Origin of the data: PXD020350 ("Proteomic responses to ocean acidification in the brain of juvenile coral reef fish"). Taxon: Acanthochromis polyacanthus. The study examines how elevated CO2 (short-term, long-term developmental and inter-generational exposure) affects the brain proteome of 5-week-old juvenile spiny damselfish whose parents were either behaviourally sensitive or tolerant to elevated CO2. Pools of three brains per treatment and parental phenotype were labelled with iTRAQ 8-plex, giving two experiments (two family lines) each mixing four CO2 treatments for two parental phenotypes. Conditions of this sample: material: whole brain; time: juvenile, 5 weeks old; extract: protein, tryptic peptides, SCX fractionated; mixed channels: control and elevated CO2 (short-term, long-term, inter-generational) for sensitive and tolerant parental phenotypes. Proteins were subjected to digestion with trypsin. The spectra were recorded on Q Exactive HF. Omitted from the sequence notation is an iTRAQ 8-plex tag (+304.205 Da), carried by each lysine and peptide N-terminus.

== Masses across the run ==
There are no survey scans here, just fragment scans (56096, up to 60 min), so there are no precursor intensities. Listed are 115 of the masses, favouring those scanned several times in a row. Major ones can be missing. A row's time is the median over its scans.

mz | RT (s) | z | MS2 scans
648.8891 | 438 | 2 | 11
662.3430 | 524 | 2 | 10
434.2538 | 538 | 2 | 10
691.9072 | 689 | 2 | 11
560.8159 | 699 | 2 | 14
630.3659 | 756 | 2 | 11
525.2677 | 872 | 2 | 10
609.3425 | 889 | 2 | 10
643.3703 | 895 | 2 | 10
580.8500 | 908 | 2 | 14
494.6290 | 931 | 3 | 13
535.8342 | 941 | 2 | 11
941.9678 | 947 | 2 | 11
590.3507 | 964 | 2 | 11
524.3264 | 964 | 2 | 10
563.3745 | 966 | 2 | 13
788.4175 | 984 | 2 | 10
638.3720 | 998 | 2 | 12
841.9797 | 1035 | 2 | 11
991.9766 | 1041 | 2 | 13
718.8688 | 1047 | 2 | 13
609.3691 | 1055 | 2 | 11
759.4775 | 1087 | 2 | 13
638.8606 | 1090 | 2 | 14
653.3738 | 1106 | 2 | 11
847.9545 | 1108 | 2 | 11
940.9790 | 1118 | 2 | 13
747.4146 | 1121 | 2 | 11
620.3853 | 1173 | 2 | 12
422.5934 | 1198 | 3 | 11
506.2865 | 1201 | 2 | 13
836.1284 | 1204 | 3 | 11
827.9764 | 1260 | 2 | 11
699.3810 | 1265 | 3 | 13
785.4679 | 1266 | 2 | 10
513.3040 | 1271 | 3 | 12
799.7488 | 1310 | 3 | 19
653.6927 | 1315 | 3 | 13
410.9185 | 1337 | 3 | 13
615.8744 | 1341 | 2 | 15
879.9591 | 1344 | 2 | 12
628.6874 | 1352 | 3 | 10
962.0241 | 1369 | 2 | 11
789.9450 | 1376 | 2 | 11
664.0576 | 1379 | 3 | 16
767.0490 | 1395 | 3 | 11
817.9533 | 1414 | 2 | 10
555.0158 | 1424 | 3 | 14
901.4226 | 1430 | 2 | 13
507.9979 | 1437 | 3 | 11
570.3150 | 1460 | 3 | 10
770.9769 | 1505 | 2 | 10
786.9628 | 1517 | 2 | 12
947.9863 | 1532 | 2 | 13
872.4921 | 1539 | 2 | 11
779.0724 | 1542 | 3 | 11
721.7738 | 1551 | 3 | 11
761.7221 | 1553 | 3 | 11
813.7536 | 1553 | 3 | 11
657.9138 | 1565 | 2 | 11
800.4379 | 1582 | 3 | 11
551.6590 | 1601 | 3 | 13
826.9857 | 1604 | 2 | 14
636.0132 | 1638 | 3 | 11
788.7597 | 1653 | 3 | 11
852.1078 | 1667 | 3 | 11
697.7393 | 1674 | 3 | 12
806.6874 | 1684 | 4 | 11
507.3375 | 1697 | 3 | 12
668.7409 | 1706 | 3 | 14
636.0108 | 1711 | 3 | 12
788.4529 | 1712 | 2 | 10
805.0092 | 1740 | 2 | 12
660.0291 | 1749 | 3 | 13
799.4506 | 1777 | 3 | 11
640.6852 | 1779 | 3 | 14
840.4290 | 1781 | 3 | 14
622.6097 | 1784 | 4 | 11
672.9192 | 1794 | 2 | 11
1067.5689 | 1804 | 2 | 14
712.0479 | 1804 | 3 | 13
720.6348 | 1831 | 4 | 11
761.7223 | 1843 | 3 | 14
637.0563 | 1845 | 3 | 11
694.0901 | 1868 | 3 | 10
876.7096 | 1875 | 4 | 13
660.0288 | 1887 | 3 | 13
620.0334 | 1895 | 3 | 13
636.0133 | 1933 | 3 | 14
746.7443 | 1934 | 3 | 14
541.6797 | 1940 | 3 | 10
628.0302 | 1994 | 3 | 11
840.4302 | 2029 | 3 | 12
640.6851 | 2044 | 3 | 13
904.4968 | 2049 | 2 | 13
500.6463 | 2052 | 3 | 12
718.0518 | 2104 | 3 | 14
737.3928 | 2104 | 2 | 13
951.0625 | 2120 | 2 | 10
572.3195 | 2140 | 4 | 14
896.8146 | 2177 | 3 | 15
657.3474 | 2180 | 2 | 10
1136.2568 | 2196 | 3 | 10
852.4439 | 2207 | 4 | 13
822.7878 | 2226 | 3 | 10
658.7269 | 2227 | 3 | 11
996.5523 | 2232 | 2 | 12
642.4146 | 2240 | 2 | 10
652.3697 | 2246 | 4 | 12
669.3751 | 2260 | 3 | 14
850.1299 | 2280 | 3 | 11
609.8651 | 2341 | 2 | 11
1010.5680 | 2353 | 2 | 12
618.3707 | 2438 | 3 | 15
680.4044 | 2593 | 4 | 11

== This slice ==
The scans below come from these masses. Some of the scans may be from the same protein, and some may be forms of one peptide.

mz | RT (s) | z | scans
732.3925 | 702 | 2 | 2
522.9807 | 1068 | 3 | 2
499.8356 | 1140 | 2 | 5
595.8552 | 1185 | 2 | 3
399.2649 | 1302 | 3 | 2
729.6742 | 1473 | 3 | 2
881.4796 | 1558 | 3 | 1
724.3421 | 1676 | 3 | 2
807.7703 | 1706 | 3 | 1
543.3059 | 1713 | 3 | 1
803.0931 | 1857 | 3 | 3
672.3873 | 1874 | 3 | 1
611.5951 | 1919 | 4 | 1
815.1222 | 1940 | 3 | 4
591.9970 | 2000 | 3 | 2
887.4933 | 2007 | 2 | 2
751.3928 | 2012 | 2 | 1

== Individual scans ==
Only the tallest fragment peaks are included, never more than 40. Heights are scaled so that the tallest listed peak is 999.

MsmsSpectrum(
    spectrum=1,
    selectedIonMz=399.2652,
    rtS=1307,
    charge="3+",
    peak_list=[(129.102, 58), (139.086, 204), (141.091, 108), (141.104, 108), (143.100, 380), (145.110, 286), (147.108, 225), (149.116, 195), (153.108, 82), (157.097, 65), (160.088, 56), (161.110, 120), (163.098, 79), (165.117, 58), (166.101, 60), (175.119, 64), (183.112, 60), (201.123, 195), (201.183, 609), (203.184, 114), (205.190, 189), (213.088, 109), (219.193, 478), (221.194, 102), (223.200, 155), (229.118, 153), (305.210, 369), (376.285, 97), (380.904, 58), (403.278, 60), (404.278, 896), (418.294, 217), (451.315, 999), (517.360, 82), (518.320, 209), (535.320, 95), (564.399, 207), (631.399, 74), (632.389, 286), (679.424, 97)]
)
Peak annotations: no ion series assigned
Best match: not identified

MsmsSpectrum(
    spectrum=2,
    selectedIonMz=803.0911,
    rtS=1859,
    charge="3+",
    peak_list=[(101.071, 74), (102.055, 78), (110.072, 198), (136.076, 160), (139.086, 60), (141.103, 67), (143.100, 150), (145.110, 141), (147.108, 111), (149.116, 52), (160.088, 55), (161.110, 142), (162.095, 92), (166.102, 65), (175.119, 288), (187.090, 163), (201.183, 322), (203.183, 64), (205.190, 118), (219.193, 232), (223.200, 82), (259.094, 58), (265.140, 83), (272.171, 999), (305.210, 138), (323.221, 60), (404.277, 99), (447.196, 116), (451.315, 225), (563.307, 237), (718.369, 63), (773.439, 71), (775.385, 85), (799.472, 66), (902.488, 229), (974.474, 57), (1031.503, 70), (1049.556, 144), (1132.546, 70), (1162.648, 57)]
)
Peak annotations:
y(1): 175.119
y(2): 272.171
y(6): 718.369
y(7): 775.385
y(9): 974.474
y(10): 1031.503
y(11): 1132.546
b(3): 563.307
b(5): 773.439
b(6): 902.488
b(7): 1049.556
b(8): 1162.648
internal-PPHD: 447.196
immonium Q: 101.071
immonium E: 102.055
immonium H: 110.072
whole tag: 305.210
Best match: SGNPIEFIITGQAGPPHDPR (0.99)
Protein: Adenosine deaminase RNA specific (A0A3Q1FV09)

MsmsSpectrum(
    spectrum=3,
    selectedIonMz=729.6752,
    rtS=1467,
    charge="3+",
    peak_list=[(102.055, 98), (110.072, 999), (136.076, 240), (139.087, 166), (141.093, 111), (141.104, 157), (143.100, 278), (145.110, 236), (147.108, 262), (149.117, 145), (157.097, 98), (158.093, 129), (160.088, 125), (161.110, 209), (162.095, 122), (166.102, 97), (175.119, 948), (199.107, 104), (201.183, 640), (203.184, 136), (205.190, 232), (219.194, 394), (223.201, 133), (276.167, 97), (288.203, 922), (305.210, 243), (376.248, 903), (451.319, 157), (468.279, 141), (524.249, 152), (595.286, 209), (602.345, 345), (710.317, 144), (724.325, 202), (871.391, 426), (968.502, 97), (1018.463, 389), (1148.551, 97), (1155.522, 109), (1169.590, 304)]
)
Peak annotations:
y(1): 175.119
y(4): 524.249
y(6): 724.325
y(7): 871.391
y(8): 1018.463
y(9): 1155.522
b(1): 376.248
b(3): 602.345
y(1)-NH3: 158.093
b(7)-CH4SO: 968.502
immonium E: 102.055
immonium H: 110.072
whole tag: 305.210
Best match: APEPM[Oxidation]GEHFFAESFDR (0.99)
Protein: Calnexin (A0A3Q1G310)

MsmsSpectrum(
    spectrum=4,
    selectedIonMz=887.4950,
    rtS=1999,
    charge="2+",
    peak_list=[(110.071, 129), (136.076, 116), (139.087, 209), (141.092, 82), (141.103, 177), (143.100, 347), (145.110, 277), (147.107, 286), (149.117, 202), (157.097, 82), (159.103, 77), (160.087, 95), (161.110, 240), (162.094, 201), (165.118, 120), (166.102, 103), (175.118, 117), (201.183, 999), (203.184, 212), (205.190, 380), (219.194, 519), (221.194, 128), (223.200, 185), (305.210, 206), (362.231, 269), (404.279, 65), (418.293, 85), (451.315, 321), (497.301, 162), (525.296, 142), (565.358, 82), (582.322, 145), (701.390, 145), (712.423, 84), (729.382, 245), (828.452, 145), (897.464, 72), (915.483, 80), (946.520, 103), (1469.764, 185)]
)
Peak annotations:
y(1): 451.315
y(2): 565.358
y(3): 712.423
y(5): 946.520
b(1): 362.231
b(2): 525.296
b(3): 582.322
b(4): 729.382
b(5): 828.452
b(6): 915.483
b(6)-H2O: 897.464
a(2): 497.301
a(4): 701.390
immonium Y: 136.076
whole tag: 305.210
Best match: GYGFVSFFNK (0.99)
Protein: Cytotoxic granule associated RNA binding protein TIA1 (A0A3Q1G6A8)

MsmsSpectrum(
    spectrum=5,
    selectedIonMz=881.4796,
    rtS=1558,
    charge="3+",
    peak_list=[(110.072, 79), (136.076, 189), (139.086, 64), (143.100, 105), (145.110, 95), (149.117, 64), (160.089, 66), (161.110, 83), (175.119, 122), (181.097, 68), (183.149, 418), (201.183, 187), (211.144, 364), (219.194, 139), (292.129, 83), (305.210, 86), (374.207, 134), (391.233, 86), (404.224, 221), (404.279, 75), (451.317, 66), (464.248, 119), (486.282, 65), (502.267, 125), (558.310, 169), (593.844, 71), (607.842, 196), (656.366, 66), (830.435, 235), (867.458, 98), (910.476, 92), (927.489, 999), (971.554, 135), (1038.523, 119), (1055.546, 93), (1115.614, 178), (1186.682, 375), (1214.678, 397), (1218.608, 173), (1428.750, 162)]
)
Peak annotations:
y(1): 175.119
y(3): 404.224
y(7): 830.435
y(8): 927.489
y(8)^2+: 464.248
y(9): 1055.546
y(10): 1218.608
y(12): 1428.750
b(7): 971.554
b(7)^2+: 486.282
b(9): 1115.614
b(9)^2+: 558.310
b(10): 1214.678
b(10)^2+: 607.842
b(11)^2+: 656.366
y(9)-NH3: 1038.523
a(10): 1186.682
internal-PI-CO: 183.149
internal-PI: 211.144
internal-YQ: 292.129
internal-PIY: 374.207
internal-PIYQ: 502.267
immonium Y: 136.076
whole tag: 305.210
Best match: GRPALGDSGVPIYQPPTLDTQR (0.90)
Protein: Choline dehydrogenase (A0A3Q1EWS4)

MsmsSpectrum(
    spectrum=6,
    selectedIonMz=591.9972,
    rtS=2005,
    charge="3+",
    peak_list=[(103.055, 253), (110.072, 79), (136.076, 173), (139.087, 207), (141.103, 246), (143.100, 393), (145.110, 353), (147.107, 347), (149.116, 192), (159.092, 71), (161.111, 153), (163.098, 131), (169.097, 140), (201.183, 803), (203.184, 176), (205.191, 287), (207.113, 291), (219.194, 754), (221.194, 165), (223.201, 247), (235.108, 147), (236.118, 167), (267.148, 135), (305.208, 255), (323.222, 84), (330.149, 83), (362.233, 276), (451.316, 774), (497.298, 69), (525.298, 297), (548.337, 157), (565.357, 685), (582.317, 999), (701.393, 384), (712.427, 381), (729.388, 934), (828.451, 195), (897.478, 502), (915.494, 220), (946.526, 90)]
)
The same neutral mass as scan 4, in a different charge state and at about the same time. Shared peaks include scan 4's b(3), b(4), b(5), b(6), y(1), y(2), y(3) and y(5).
Peak annotations:
y(1): 451.316
y(2): 565.357
y(3): 712.427
y(5): 946.526
b(1): 362.233
b(2): 525.298
b(3): 582.317
b(4): 729.388
b(5): 828.451
b(6): 915.494
y(2)-NH3: 548.337
b(6)-H2O: 897.478
a(2): 497.298
a(4): 701.393
internal-SF-CO: 207.113
internal-SF: 235.108
immonium Y: 136.076
Best match: GYGFVSFFNK (0.99)
Protein: Cytotoxic granule associated RNA binding protein TIA1 (A0A3Q1G6A8)

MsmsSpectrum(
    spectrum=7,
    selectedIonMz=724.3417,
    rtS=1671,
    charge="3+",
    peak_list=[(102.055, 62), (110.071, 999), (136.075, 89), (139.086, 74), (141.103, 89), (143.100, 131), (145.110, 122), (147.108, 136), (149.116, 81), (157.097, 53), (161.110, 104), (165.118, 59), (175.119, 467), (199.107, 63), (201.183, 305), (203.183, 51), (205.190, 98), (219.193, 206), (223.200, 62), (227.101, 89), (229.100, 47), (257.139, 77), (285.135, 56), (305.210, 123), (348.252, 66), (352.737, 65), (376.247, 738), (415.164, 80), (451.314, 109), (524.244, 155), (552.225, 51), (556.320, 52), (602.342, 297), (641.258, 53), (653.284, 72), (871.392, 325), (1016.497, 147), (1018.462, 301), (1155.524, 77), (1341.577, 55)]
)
Compared with scan 3, the neutral mass is about 16.00 Da lighter. Shared peaks include that scan's b(1), b(3), y(1), y(4), y(7), y(8) and y(9).
Peak annotations:
y(1): 175.119
y(4): 524.244
y(5): 653.284
y(7): 871.392
y(8): 1018.462
y(9): 1155.524
y(11): 1341.577
b(1): 376.247
b(3): 602.342
b(7): 1016.497
a(1): 348.252
internal-PE-CO: 199.107
internal-PE: 227.101
internal-PM: 229.100
internal-HF-CO: 257.139
internal-HF: 285.135
internal-EPMG: 415.164
internal-PMGEH: 552.225
internal-PEPMGE: 641.258
immonium E: 102.055
immonium H: 110.071
whole tag: 305.210
Best match: APEPMGEHFFAESFDR (0.99)
Protein: Calnexin (A0A3Q1G310)

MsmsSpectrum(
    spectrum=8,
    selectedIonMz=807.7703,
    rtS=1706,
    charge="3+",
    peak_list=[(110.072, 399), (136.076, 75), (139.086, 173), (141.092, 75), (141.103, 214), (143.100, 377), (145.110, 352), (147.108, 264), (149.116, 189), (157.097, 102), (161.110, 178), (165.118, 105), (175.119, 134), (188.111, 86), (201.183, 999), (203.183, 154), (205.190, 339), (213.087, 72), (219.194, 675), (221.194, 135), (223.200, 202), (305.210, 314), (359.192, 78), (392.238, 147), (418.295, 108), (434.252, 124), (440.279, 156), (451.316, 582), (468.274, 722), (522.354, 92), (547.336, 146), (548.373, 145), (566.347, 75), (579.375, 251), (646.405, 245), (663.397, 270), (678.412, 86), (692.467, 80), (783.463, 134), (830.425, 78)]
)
Peak annotations: no ion series assigned
Best match: no reliable match

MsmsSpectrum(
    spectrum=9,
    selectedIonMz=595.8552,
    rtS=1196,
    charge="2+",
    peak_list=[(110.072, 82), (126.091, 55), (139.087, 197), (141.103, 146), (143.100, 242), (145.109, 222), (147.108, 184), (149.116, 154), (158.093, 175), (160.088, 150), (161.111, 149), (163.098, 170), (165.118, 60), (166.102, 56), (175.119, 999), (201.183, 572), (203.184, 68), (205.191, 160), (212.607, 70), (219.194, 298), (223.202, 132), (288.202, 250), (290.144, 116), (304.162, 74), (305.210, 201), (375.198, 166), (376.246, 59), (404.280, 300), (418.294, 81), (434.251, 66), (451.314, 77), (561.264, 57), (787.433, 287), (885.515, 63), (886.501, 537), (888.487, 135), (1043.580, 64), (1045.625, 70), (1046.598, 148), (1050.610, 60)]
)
Peak annotations:
y(1): 175.119
y(2): 304.162
y(3): 375.198
y(5): 561.264
y(7): 787.433
b(1): 404.280
y(1)-NH3: 158.093
whole tag: 305.210
Best match: VLIGEAER (0.75)
Protein: Adenosine deaminase RNA specific (A0A3Q1FV09), if the peptide is right

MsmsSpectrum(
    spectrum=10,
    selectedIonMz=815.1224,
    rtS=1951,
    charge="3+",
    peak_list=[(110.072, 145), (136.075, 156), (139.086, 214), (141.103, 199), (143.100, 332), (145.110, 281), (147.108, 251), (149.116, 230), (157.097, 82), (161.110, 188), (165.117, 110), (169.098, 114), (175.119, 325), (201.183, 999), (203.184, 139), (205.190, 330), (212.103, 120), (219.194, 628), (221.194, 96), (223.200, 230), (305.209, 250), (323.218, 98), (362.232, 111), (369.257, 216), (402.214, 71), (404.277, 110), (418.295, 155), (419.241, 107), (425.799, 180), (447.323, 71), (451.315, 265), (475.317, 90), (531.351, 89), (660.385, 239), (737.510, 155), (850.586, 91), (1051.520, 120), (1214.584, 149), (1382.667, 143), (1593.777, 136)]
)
Peak annotations:
y(1): 175.119
y(3): 419.241
y(5): 660.385
y(8): 1051.520
y(9): 1214.584
y(11): 1382.667
y(13): 1593.777
b(1): 737.510
b(1)^2+: 369.257
b(2): 850.586
b(2)^2+: 425.799
b(4)^2+: 531.351
y(3)-NH3: 402.214
immonium Y: 136.075
Best match: KIPNPAYFEDLQPFR (0.99)
Protein: Calnexin (A0A3Q1G310)

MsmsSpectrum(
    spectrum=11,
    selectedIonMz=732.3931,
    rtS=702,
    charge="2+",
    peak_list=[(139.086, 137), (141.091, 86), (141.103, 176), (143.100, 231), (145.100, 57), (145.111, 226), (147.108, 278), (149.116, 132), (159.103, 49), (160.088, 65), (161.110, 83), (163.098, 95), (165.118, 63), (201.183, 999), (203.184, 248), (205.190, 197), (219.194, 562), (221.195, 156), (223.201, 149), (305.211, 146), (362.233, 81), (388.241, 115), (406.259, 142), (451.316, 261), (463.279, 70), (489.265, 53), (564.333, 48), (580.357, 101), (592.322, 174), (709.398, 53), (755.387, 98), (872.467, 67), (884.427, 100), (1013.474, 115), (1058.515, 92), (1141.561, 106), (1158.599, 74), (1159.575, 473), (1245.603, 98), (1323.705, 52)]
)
Peak annotations:
y(1): 451.316
y(2): 580.357
y(3): 709.398
y(4): 872.467
y(6): 1058.515
b(1): 406.259
b(2): 463.279
b(3): 592.322
b(4): 755.387
b(5): 884.427
b(6): 1013.474
a(3): 564.333
whole tag: 305.211
Best match: TGEYEEK (0.99)
Protein: Calnexin (A0A3Q1G310)

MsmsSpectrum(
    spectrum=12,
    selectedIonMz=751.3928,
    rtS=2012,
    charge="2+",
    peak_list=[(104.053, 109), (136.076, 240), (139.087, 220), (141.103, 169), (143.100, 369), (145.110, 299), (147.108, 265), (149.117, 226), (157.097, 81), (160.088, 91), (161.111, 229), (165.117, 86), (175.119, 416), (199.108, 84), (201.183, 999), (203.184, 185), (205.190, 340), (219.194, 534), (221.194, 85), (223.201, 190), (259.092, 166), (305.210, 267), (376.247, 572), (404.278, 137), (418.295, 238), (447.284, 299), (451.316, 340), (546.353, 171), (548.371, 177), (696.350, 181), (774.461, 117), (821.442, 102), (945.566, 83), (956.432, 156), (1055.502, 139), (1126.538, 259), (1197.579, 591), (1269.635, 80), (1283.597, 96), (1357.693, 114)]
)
Peak annotations:
y(1): 175.119
y(6): 696.350
y(8): 956.432
y(9): 1055.502
y(10): 1126.538
b(1): 376.247
b(2): 447.284
b(3): 546.353
immonium M: 104.053
whole tag: 305.210
Best match: AAVMEAMTAFR (0.99)
Protein: Delta-aminolevulinic acid dehydratase (A0A3Q1HT60)

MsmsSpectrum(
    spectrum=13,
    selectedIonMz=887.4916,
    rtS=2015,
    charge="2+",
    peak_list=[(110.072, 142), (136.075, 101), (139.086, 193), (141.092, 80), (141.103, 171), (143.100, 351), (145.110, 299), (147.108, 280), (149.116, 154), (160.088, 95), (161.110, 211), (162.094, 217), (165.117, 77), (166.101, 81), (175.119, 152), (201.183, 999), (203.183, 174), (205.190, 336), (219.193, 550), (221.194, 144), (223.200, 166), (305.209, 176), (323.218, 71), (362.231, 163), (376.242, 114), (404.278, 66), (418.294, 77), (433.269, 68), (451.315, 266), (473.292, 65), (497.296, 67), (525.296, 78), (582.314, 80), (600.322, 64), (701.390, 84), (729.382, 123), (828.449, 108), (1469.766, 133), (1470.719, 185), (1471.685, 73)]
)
The same neutral mass as scan 6, at another charge and at about the same time. Recurring here: scan 6's b(1), b(2), b(3), b(4), b(5) and y(1).
Peak annotations:
y(1): 451.315
b(1): 362.231
b(2): 525.296
b(3): 582.314
b(4): 729.382
b(5): 828.449
a(2): 497.296
a(4): 701.390
immonium Y: 136.075
whole tag: 305.209
Best match: GYGFVSFFNK (0.90)
Protein: Cytotoxic granule associated RNA binding protein TIA1 (A0A3Q1G6A8)

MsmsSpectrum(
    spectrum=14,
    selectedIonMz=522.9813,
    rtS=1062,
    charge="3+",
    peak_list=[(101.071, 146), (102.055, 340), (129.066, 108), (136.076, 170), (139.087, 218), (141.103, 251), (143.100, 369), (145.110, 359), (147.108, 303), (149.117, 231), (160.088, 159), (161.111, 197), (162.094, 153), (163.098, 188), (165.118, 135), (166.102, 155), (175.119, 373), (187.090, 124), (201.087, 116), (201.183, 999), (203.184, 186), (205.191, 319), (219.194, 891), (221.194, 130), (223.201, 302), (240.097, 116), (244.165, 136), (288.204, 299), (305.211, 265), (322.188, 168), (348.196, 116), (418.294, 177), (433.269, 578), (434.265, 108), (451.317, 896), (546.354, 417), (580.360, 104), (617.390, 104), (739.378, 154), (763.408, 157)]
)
Peak annotations:
y(1): 451.317
b(1): 433.269
b(2): 546.354
b(3): 617.390
immonium Q: 101.071
immonium E: 102.055
whole tag: 305.211
Best match: QLAAEEAVK (0.98)
Protein: Adenosine deaminase RNA specific (A0A3Q1FV09)

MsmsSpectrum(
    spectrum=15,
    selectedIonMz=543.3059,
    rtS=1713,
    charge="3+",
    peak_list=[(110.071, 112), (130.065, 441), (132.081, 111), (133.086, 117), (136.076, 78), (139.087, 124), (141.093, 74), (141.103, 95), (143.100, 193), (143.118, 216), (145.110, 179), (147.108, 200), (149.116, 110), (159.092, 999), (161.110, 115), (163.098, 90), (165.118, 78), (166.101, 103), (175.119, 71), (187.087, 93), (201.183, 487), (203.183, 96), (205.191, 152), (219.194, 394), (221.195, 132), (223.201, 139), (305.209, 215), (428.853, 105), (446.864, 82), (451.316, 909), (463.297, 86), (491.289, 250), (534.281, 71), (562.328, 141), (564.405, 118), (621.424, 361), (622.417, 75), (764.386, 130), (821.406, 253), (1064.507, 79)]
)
Peak annotations:
y(1): 451.316
y(2): 564.405
y(3): 621.424
b(1): 491.289
b(2): 562.328
b(4): 764.386
b(5): 821.406
b(7): 1064.507
a(1): 463.297
immonium W: 159.092
whole tag: 305.209
Best match: WASDGWGLK (0.99)
Protein: Calnexin (A0A3Q1G310)

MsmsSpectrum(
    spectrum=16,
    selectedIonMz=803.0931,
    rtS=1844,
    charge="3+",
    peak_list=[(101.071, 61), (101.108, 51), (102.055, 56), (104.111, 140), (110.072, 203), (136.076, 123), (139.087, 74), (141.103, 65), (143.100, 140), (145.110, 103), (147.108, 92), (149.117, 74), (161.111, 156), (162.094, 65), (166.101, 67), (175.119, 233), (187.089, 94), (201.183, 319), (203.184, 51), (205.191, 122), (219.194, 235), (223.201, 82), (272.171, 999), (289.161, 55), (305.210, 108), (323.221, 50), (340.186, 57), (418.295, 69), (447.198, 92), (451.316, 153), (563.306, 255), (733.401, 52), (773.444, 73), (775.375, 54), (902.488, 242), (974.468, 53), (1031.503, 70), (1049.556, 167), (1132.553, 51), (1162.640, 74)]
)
Same precursor as scan 2 and at about the same time. The peaks in common include scan 2's b(5), b(6), b(7), b(8), y(1), y(2), y(10) and y(11).
Peak annotations:
y(1): 175.119
y(2): 272.171
y(10): 1031.503
y(11): 1132.553
b(3): 563.306
b(5): 773.444
b(6): 902.488
b(7): 1049.556
b(8): 1162.640
internal-PIE: 340.186
internal-PPHD: 447.198
immonium Q: 101.071
immonium E: 102.055
immonium H: 110.072
whole tag: 305.210
Best match: SGNPIEFIITGQAGPPHDPR (0.99)
Protein: Adenosine deaminase RNA specific (A0A3Q1FV09)

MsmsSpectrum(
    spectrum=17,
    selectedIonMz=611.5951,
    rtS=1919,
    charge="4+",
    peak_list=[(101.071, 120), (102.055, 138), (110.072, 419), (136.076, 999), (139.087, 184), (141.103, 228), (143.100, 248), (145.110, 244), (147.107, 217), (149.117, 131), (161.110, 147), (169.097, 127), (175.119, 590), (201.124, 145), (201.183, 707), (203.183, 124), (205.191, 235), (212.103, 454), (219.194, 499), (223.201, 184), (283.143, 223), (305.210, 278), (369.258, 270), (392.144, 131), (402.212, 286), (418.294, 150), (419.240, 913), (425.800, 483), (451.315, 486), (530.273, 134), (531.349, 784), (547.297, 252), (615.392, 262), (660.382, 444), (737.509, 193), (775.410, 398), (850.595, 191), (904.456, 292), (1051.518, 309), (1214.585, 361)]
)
Same neutral mass as scan 10, at another charge. Shared peaks include scan 10's b(2), b(2)^2+, b(4)^2+, y(1), y(3), y(5), y(8) and y(9).
Peak annotations:
y(1): 175.119
y(3): 419.240
y(4): 547.297
y(5): 660.382
y(6): 775.410
y(7): 904.456
y(8): 1051.518
y(9): 1214.585
b(1): 737.509
b(1)^2+: 369.258
b(2): 850.595
b(2)^2+: 425.800
b(4)^2+: 531.349
b(6)^2+: 615.392
y(3)-NH3: 402.212
y(4)-NH3: 530.273
internal-PA-CO: 141.103
internal-PA: 169.097
internal-PN: 212.103
internal-FED: 392.144
immonium Q: 101.071
immonium E: 102.055
immonium Y: 136.076
whole tag: 305.210
Best match: KIPNPAYFEDLQPFR (0.99)
Protein: Calnexin (A0A3Q1G310)

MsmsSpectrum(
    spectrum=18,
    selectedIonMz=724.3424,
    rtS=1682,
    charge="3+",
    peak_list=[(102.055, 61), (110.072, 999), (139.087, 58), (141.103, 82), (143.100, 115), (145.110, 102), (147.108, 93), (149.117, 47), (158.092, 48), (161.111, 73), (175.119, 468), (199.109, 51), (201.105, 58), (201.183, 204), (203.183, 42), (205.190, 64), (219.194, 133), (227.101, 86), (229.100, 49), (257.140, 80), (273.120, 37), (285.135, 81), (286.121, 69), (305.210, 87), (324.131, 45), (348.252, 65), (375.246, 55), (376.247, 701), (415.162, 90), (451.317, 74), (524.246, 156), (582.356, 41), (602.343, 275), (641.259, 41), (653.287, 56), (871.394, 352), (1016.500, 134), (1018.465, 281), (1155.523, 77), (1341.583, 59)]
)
Same precursor as scan 7 and at about the same time. Recurring here: that scan's b(7), y(1), y(4), y(5), y(7), y(8), y(9) and y(11).
Peak annotations:
y(1): 175.119
y(4): 524.246
y(5): 653.287
y(7): 871.394
y(8): 1018.465
y(9): 1155.523
y(11): 1341.583
b(1): 376.247
b(3): 602.343
b(7): 1016.500
y(1)-NH3: 158.092
y(2)-NH3: 273.120
a(1): 348.252
internal-PE-CO: 199.109
internal-PM-CO: 201.105
internal-PE: 227.101
internal-PM: 229.100
internal-HF-CO: 257.140
internal-HF: 285.135
internal-PMG: 286.121
internal-GEH: 324.131
internal-EPMG: 415.162
internal-PEPMGE: 641.259
immonium E: 102.055
immonium H: 110.072
whole tag: 305.210
Best match: APEPMGEHFFAESFDR (0.99)
Protein: Calnexin (A0A3Q1G310)

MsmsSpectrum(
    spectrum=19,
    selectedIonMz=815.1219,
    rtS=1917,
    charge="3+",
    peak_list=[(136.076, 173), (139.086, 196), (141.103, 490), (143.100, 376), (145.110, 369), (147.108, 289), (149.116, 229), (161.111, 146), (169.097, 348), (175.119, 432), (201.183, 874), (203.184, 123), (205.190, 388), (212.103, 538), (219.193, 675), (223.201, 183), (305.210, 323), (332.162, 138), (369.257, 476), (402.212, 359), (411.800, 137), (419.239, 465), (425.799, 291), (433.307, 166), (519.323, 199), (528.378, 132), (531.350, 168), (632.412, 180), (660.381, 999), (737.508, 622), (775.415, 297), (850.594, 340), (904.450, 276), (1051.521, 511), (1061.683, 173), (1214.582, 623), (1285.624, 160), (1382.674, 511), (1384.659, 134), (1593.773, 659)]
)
Same precursor as scan 10. Shared peaks include that scan's b(4)^2+, y(1), y(3), y(5), y(8), y(9), y(11) and y(13).
Peak annotations:
y(1): 175.119
y(3): 419.239
y(5): 660.381
y(6): 775.415
y(7): 904.450
y(8): 1051.521
y(9): 1214.582
y(10): 1285.624
y(11): 1382.674
y(13): 1593.773
b(1): 737.508
b(1)^2+: 369.257
b(2): 850.594
b(2)^2+: 425.799
b(4): 1061.683
b(4)^2+: 531.350
y(3)-NH3: 402.212
internal-PA-CO: 141.103
internal-PA: 169.097
internal-PN: 212.103
internal-PAY: 332.162
immonium Y: 136.076
whole tag: 305.210
Best match: KIPNPAYFEDLQPFR (0.99)
Protein: Calnexin (A0A3Q1G310)

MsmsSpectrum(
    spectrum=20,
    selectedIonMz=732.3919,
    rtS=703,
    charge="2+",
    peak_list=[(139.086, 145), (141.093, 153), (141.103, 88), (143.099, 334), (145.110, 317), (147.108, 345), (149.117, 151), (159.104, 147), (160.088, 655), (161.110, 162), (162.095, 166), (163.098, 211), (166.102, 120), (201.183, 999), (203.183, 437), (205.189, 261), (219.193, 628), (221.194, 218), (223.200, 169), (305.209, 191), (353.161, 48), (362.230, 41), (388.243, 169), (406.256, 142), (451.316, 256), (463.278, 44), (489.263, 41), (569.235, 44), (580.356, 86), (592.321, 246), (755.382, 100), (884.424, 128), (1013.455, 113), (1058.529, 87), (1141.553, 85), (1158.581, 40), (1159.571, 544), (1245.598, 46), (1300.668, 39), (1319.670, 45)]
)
The same precursor as scan 11 and at about the same time. Recurring here: that scan's b(2), b(3), b(4), b(5), b(6), y(1), y(2) and y(6).
Peak annotations:
y(1): 451.316
y(2): 580.356
y(6): 1058.529
b(1): 406.256
b(2): 463.278
b(3): 592.321
b(4): 755.382
b(5): 884.424
b(6): 1013.455
whole tag: 305.209
Best match: TGEYEEK (0.90)
Protein: Calnexin (A0A3Q1G310)

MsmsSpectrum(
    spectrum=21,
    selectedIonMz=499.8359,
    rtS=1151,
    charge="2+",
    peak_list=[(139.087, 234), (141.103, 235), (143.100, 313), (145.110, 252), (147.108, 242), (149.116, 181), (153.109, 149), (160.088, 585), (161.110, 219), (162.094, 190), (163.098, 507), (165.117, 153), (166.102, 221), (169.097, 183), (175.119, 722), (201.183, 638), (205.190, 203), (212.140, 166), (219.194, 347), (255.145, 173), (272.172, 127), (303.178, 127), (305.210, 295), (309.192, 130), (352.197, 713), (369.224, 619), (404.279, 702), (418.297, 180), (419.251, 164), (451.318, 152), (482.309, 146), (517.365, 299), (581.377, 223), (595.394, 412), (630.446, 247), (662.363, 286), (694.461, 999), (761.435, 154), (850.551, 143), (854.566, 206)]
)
Peak annotations: no ion series assigned
Best match: no confident match

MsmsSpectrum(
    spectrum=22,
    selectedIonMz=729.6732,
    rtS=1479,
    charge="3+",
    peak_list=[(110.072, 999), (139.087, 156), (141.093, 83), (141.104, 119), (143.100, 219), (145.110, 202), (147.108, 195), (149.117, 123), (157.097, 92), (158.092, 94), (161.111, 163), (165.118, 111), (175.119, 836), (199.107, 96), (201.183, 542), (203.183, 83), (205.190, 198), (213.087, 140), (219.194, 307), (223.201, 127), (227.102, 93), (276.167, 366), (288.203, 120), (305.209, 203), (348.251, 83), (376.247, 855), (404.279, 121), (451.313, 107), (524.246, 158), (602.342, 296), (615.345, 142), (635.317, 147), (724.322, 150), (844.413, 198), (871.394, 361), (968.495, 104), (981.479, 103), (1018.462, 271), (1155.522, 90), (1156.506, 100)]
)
Same precursor as scan 3 and at about the same time. Recurring here: that scan's b(1), b(3), y(1), y(4), y(6), y(7), y(8) and y(9).
Peak annotations:
y(1): 175.119
y(4): 524.246
y(6): 724.322
y(7): 871.394
y(8): 1018.462
y(9): 1155.522
b(1): 376.247
b(3): 602.342
y(1)-NH3: 158.092
b(7)-CH4SO: 968.495
a(1): 348.251
internal-PE-CO: 199.107
internal-PE: 227.102
immonium H: 110.072
whole tag: 305.209
Best match: APEPM[Oxidation]GEHFFAESFDR (0.99)
Protein: Calnexin (A0A3Q1G310)

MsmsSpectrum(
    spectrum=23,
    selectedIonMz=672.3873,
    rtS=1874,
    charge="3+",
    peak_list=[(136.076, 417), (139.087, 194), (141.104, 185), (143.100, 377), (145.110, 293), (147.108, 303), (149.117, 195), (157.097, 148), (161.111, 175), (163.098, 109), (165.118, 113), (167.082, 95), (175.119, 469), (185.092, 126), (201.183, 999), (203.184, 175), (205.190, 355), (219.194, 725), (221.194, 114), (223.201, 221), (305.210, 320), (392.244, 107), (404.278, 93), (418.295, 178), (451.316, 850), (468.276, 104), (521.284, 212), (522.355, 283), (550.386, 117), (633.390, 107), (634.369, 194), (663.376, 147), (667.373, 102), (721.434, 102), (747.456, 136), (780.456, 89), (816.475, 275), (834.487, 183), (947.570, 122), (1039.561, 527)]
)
Peak annotations:
y(1): 451.316
y(2): 522.355
b(2): 521.284
b(3): 634.369
b(4): 747.456
b(5): 834.487
b(6): 947.570
y(3)-NH3: 633.390
b(5)-H2O: 816.475
immonium Y: 136.076
whole tag: 305.210
Best match: TDLLSLPSYAQAK (0.90)
Protein: Adenosine deaminase RNA specific (A0A3Q1FV09)

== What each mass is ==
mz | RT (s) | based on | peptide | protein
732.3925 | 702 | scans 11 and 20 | TGEYEEK | Calnexin (A0A3Q1G310)
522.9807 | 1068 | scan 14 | QLAAEEAVK | Adenosine deaminase RNA specific (A0A3Q1FV09)
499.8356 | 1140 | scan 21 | not assigned | -
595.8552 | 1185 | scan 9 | VLIGEAER (uncertain) | Adenosine deaminase RNA specific (A0A3Q1FV09), if the peptide is right
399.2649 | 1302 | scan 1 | not assigned | -
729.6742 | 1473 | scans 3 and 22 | APEPM[Oxidation]GEHFFAESFDR | Calnexin (A0A3Q1G310)
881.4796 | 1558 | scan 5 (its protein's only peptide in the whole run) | GRPALGDSGVPIYQPPTLDTQR | Choline dehydrogenase (A0A3Q1EWS4) (rests on one peptide)
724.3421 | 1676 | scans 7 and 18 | APEPMGEHFFAESFDR | Calnexin (A0A3Q1G310)
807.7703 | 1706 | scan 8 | not assigned | -
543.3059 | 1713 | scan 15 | WASDGWGLK | Calnexin (A0A3Q1G310)
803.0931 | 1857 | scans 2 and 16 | SGNPIEFIITGQAGPPHDPR | Adenosine deaminase RNA specific (A0A3Q1FV09)
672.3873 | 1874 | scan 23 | TDLLSLPSYAQAK | Adenosine deaminase RNA specific (A0A3Q1FV09)
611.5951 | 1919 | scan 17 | KIPNPAYFEDLQPFR | Calnexin (A0A3Q1G310)
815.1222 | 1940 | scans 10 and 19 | KIPNPAYFEDLQPFR | Calnexin (A0A3Q1G310)
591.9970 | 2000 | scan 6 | GYGFVSFFNK | Cytotoxic granule associated RNA binding protein TIA1 (A0A3Q1G6A8)
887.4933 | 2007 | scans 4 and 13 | GYGFVSFFNK | Cytotoxic granule associated RNA binding protein TIA1 (A0A3Q1G6A8)
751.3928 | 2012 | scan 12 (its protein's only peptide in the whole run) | AAVMEAMTAFR | Delta-aminolevulinic acid dehydratase (A0A3Q1HT60) (rests on one peptide)

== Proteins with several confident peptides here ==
- Scans 2, 14, 16 and 23: 3 peptides of Adenosine deaminase RNA specific (A0A3Q1FV09). These scans cover residues 711-730, 755-763 and 1245-1257 of its 1321 residues. Scan 9 may belong here too.
- Scans 3, 7, 10, 11, 15, 17, 18, 19, 20 and 22: 4 peptides of Calnexin (A0A3Q1G310). These scans cover residues 88-103, 237-243, 427-441 and 476-484 of its 637 residues.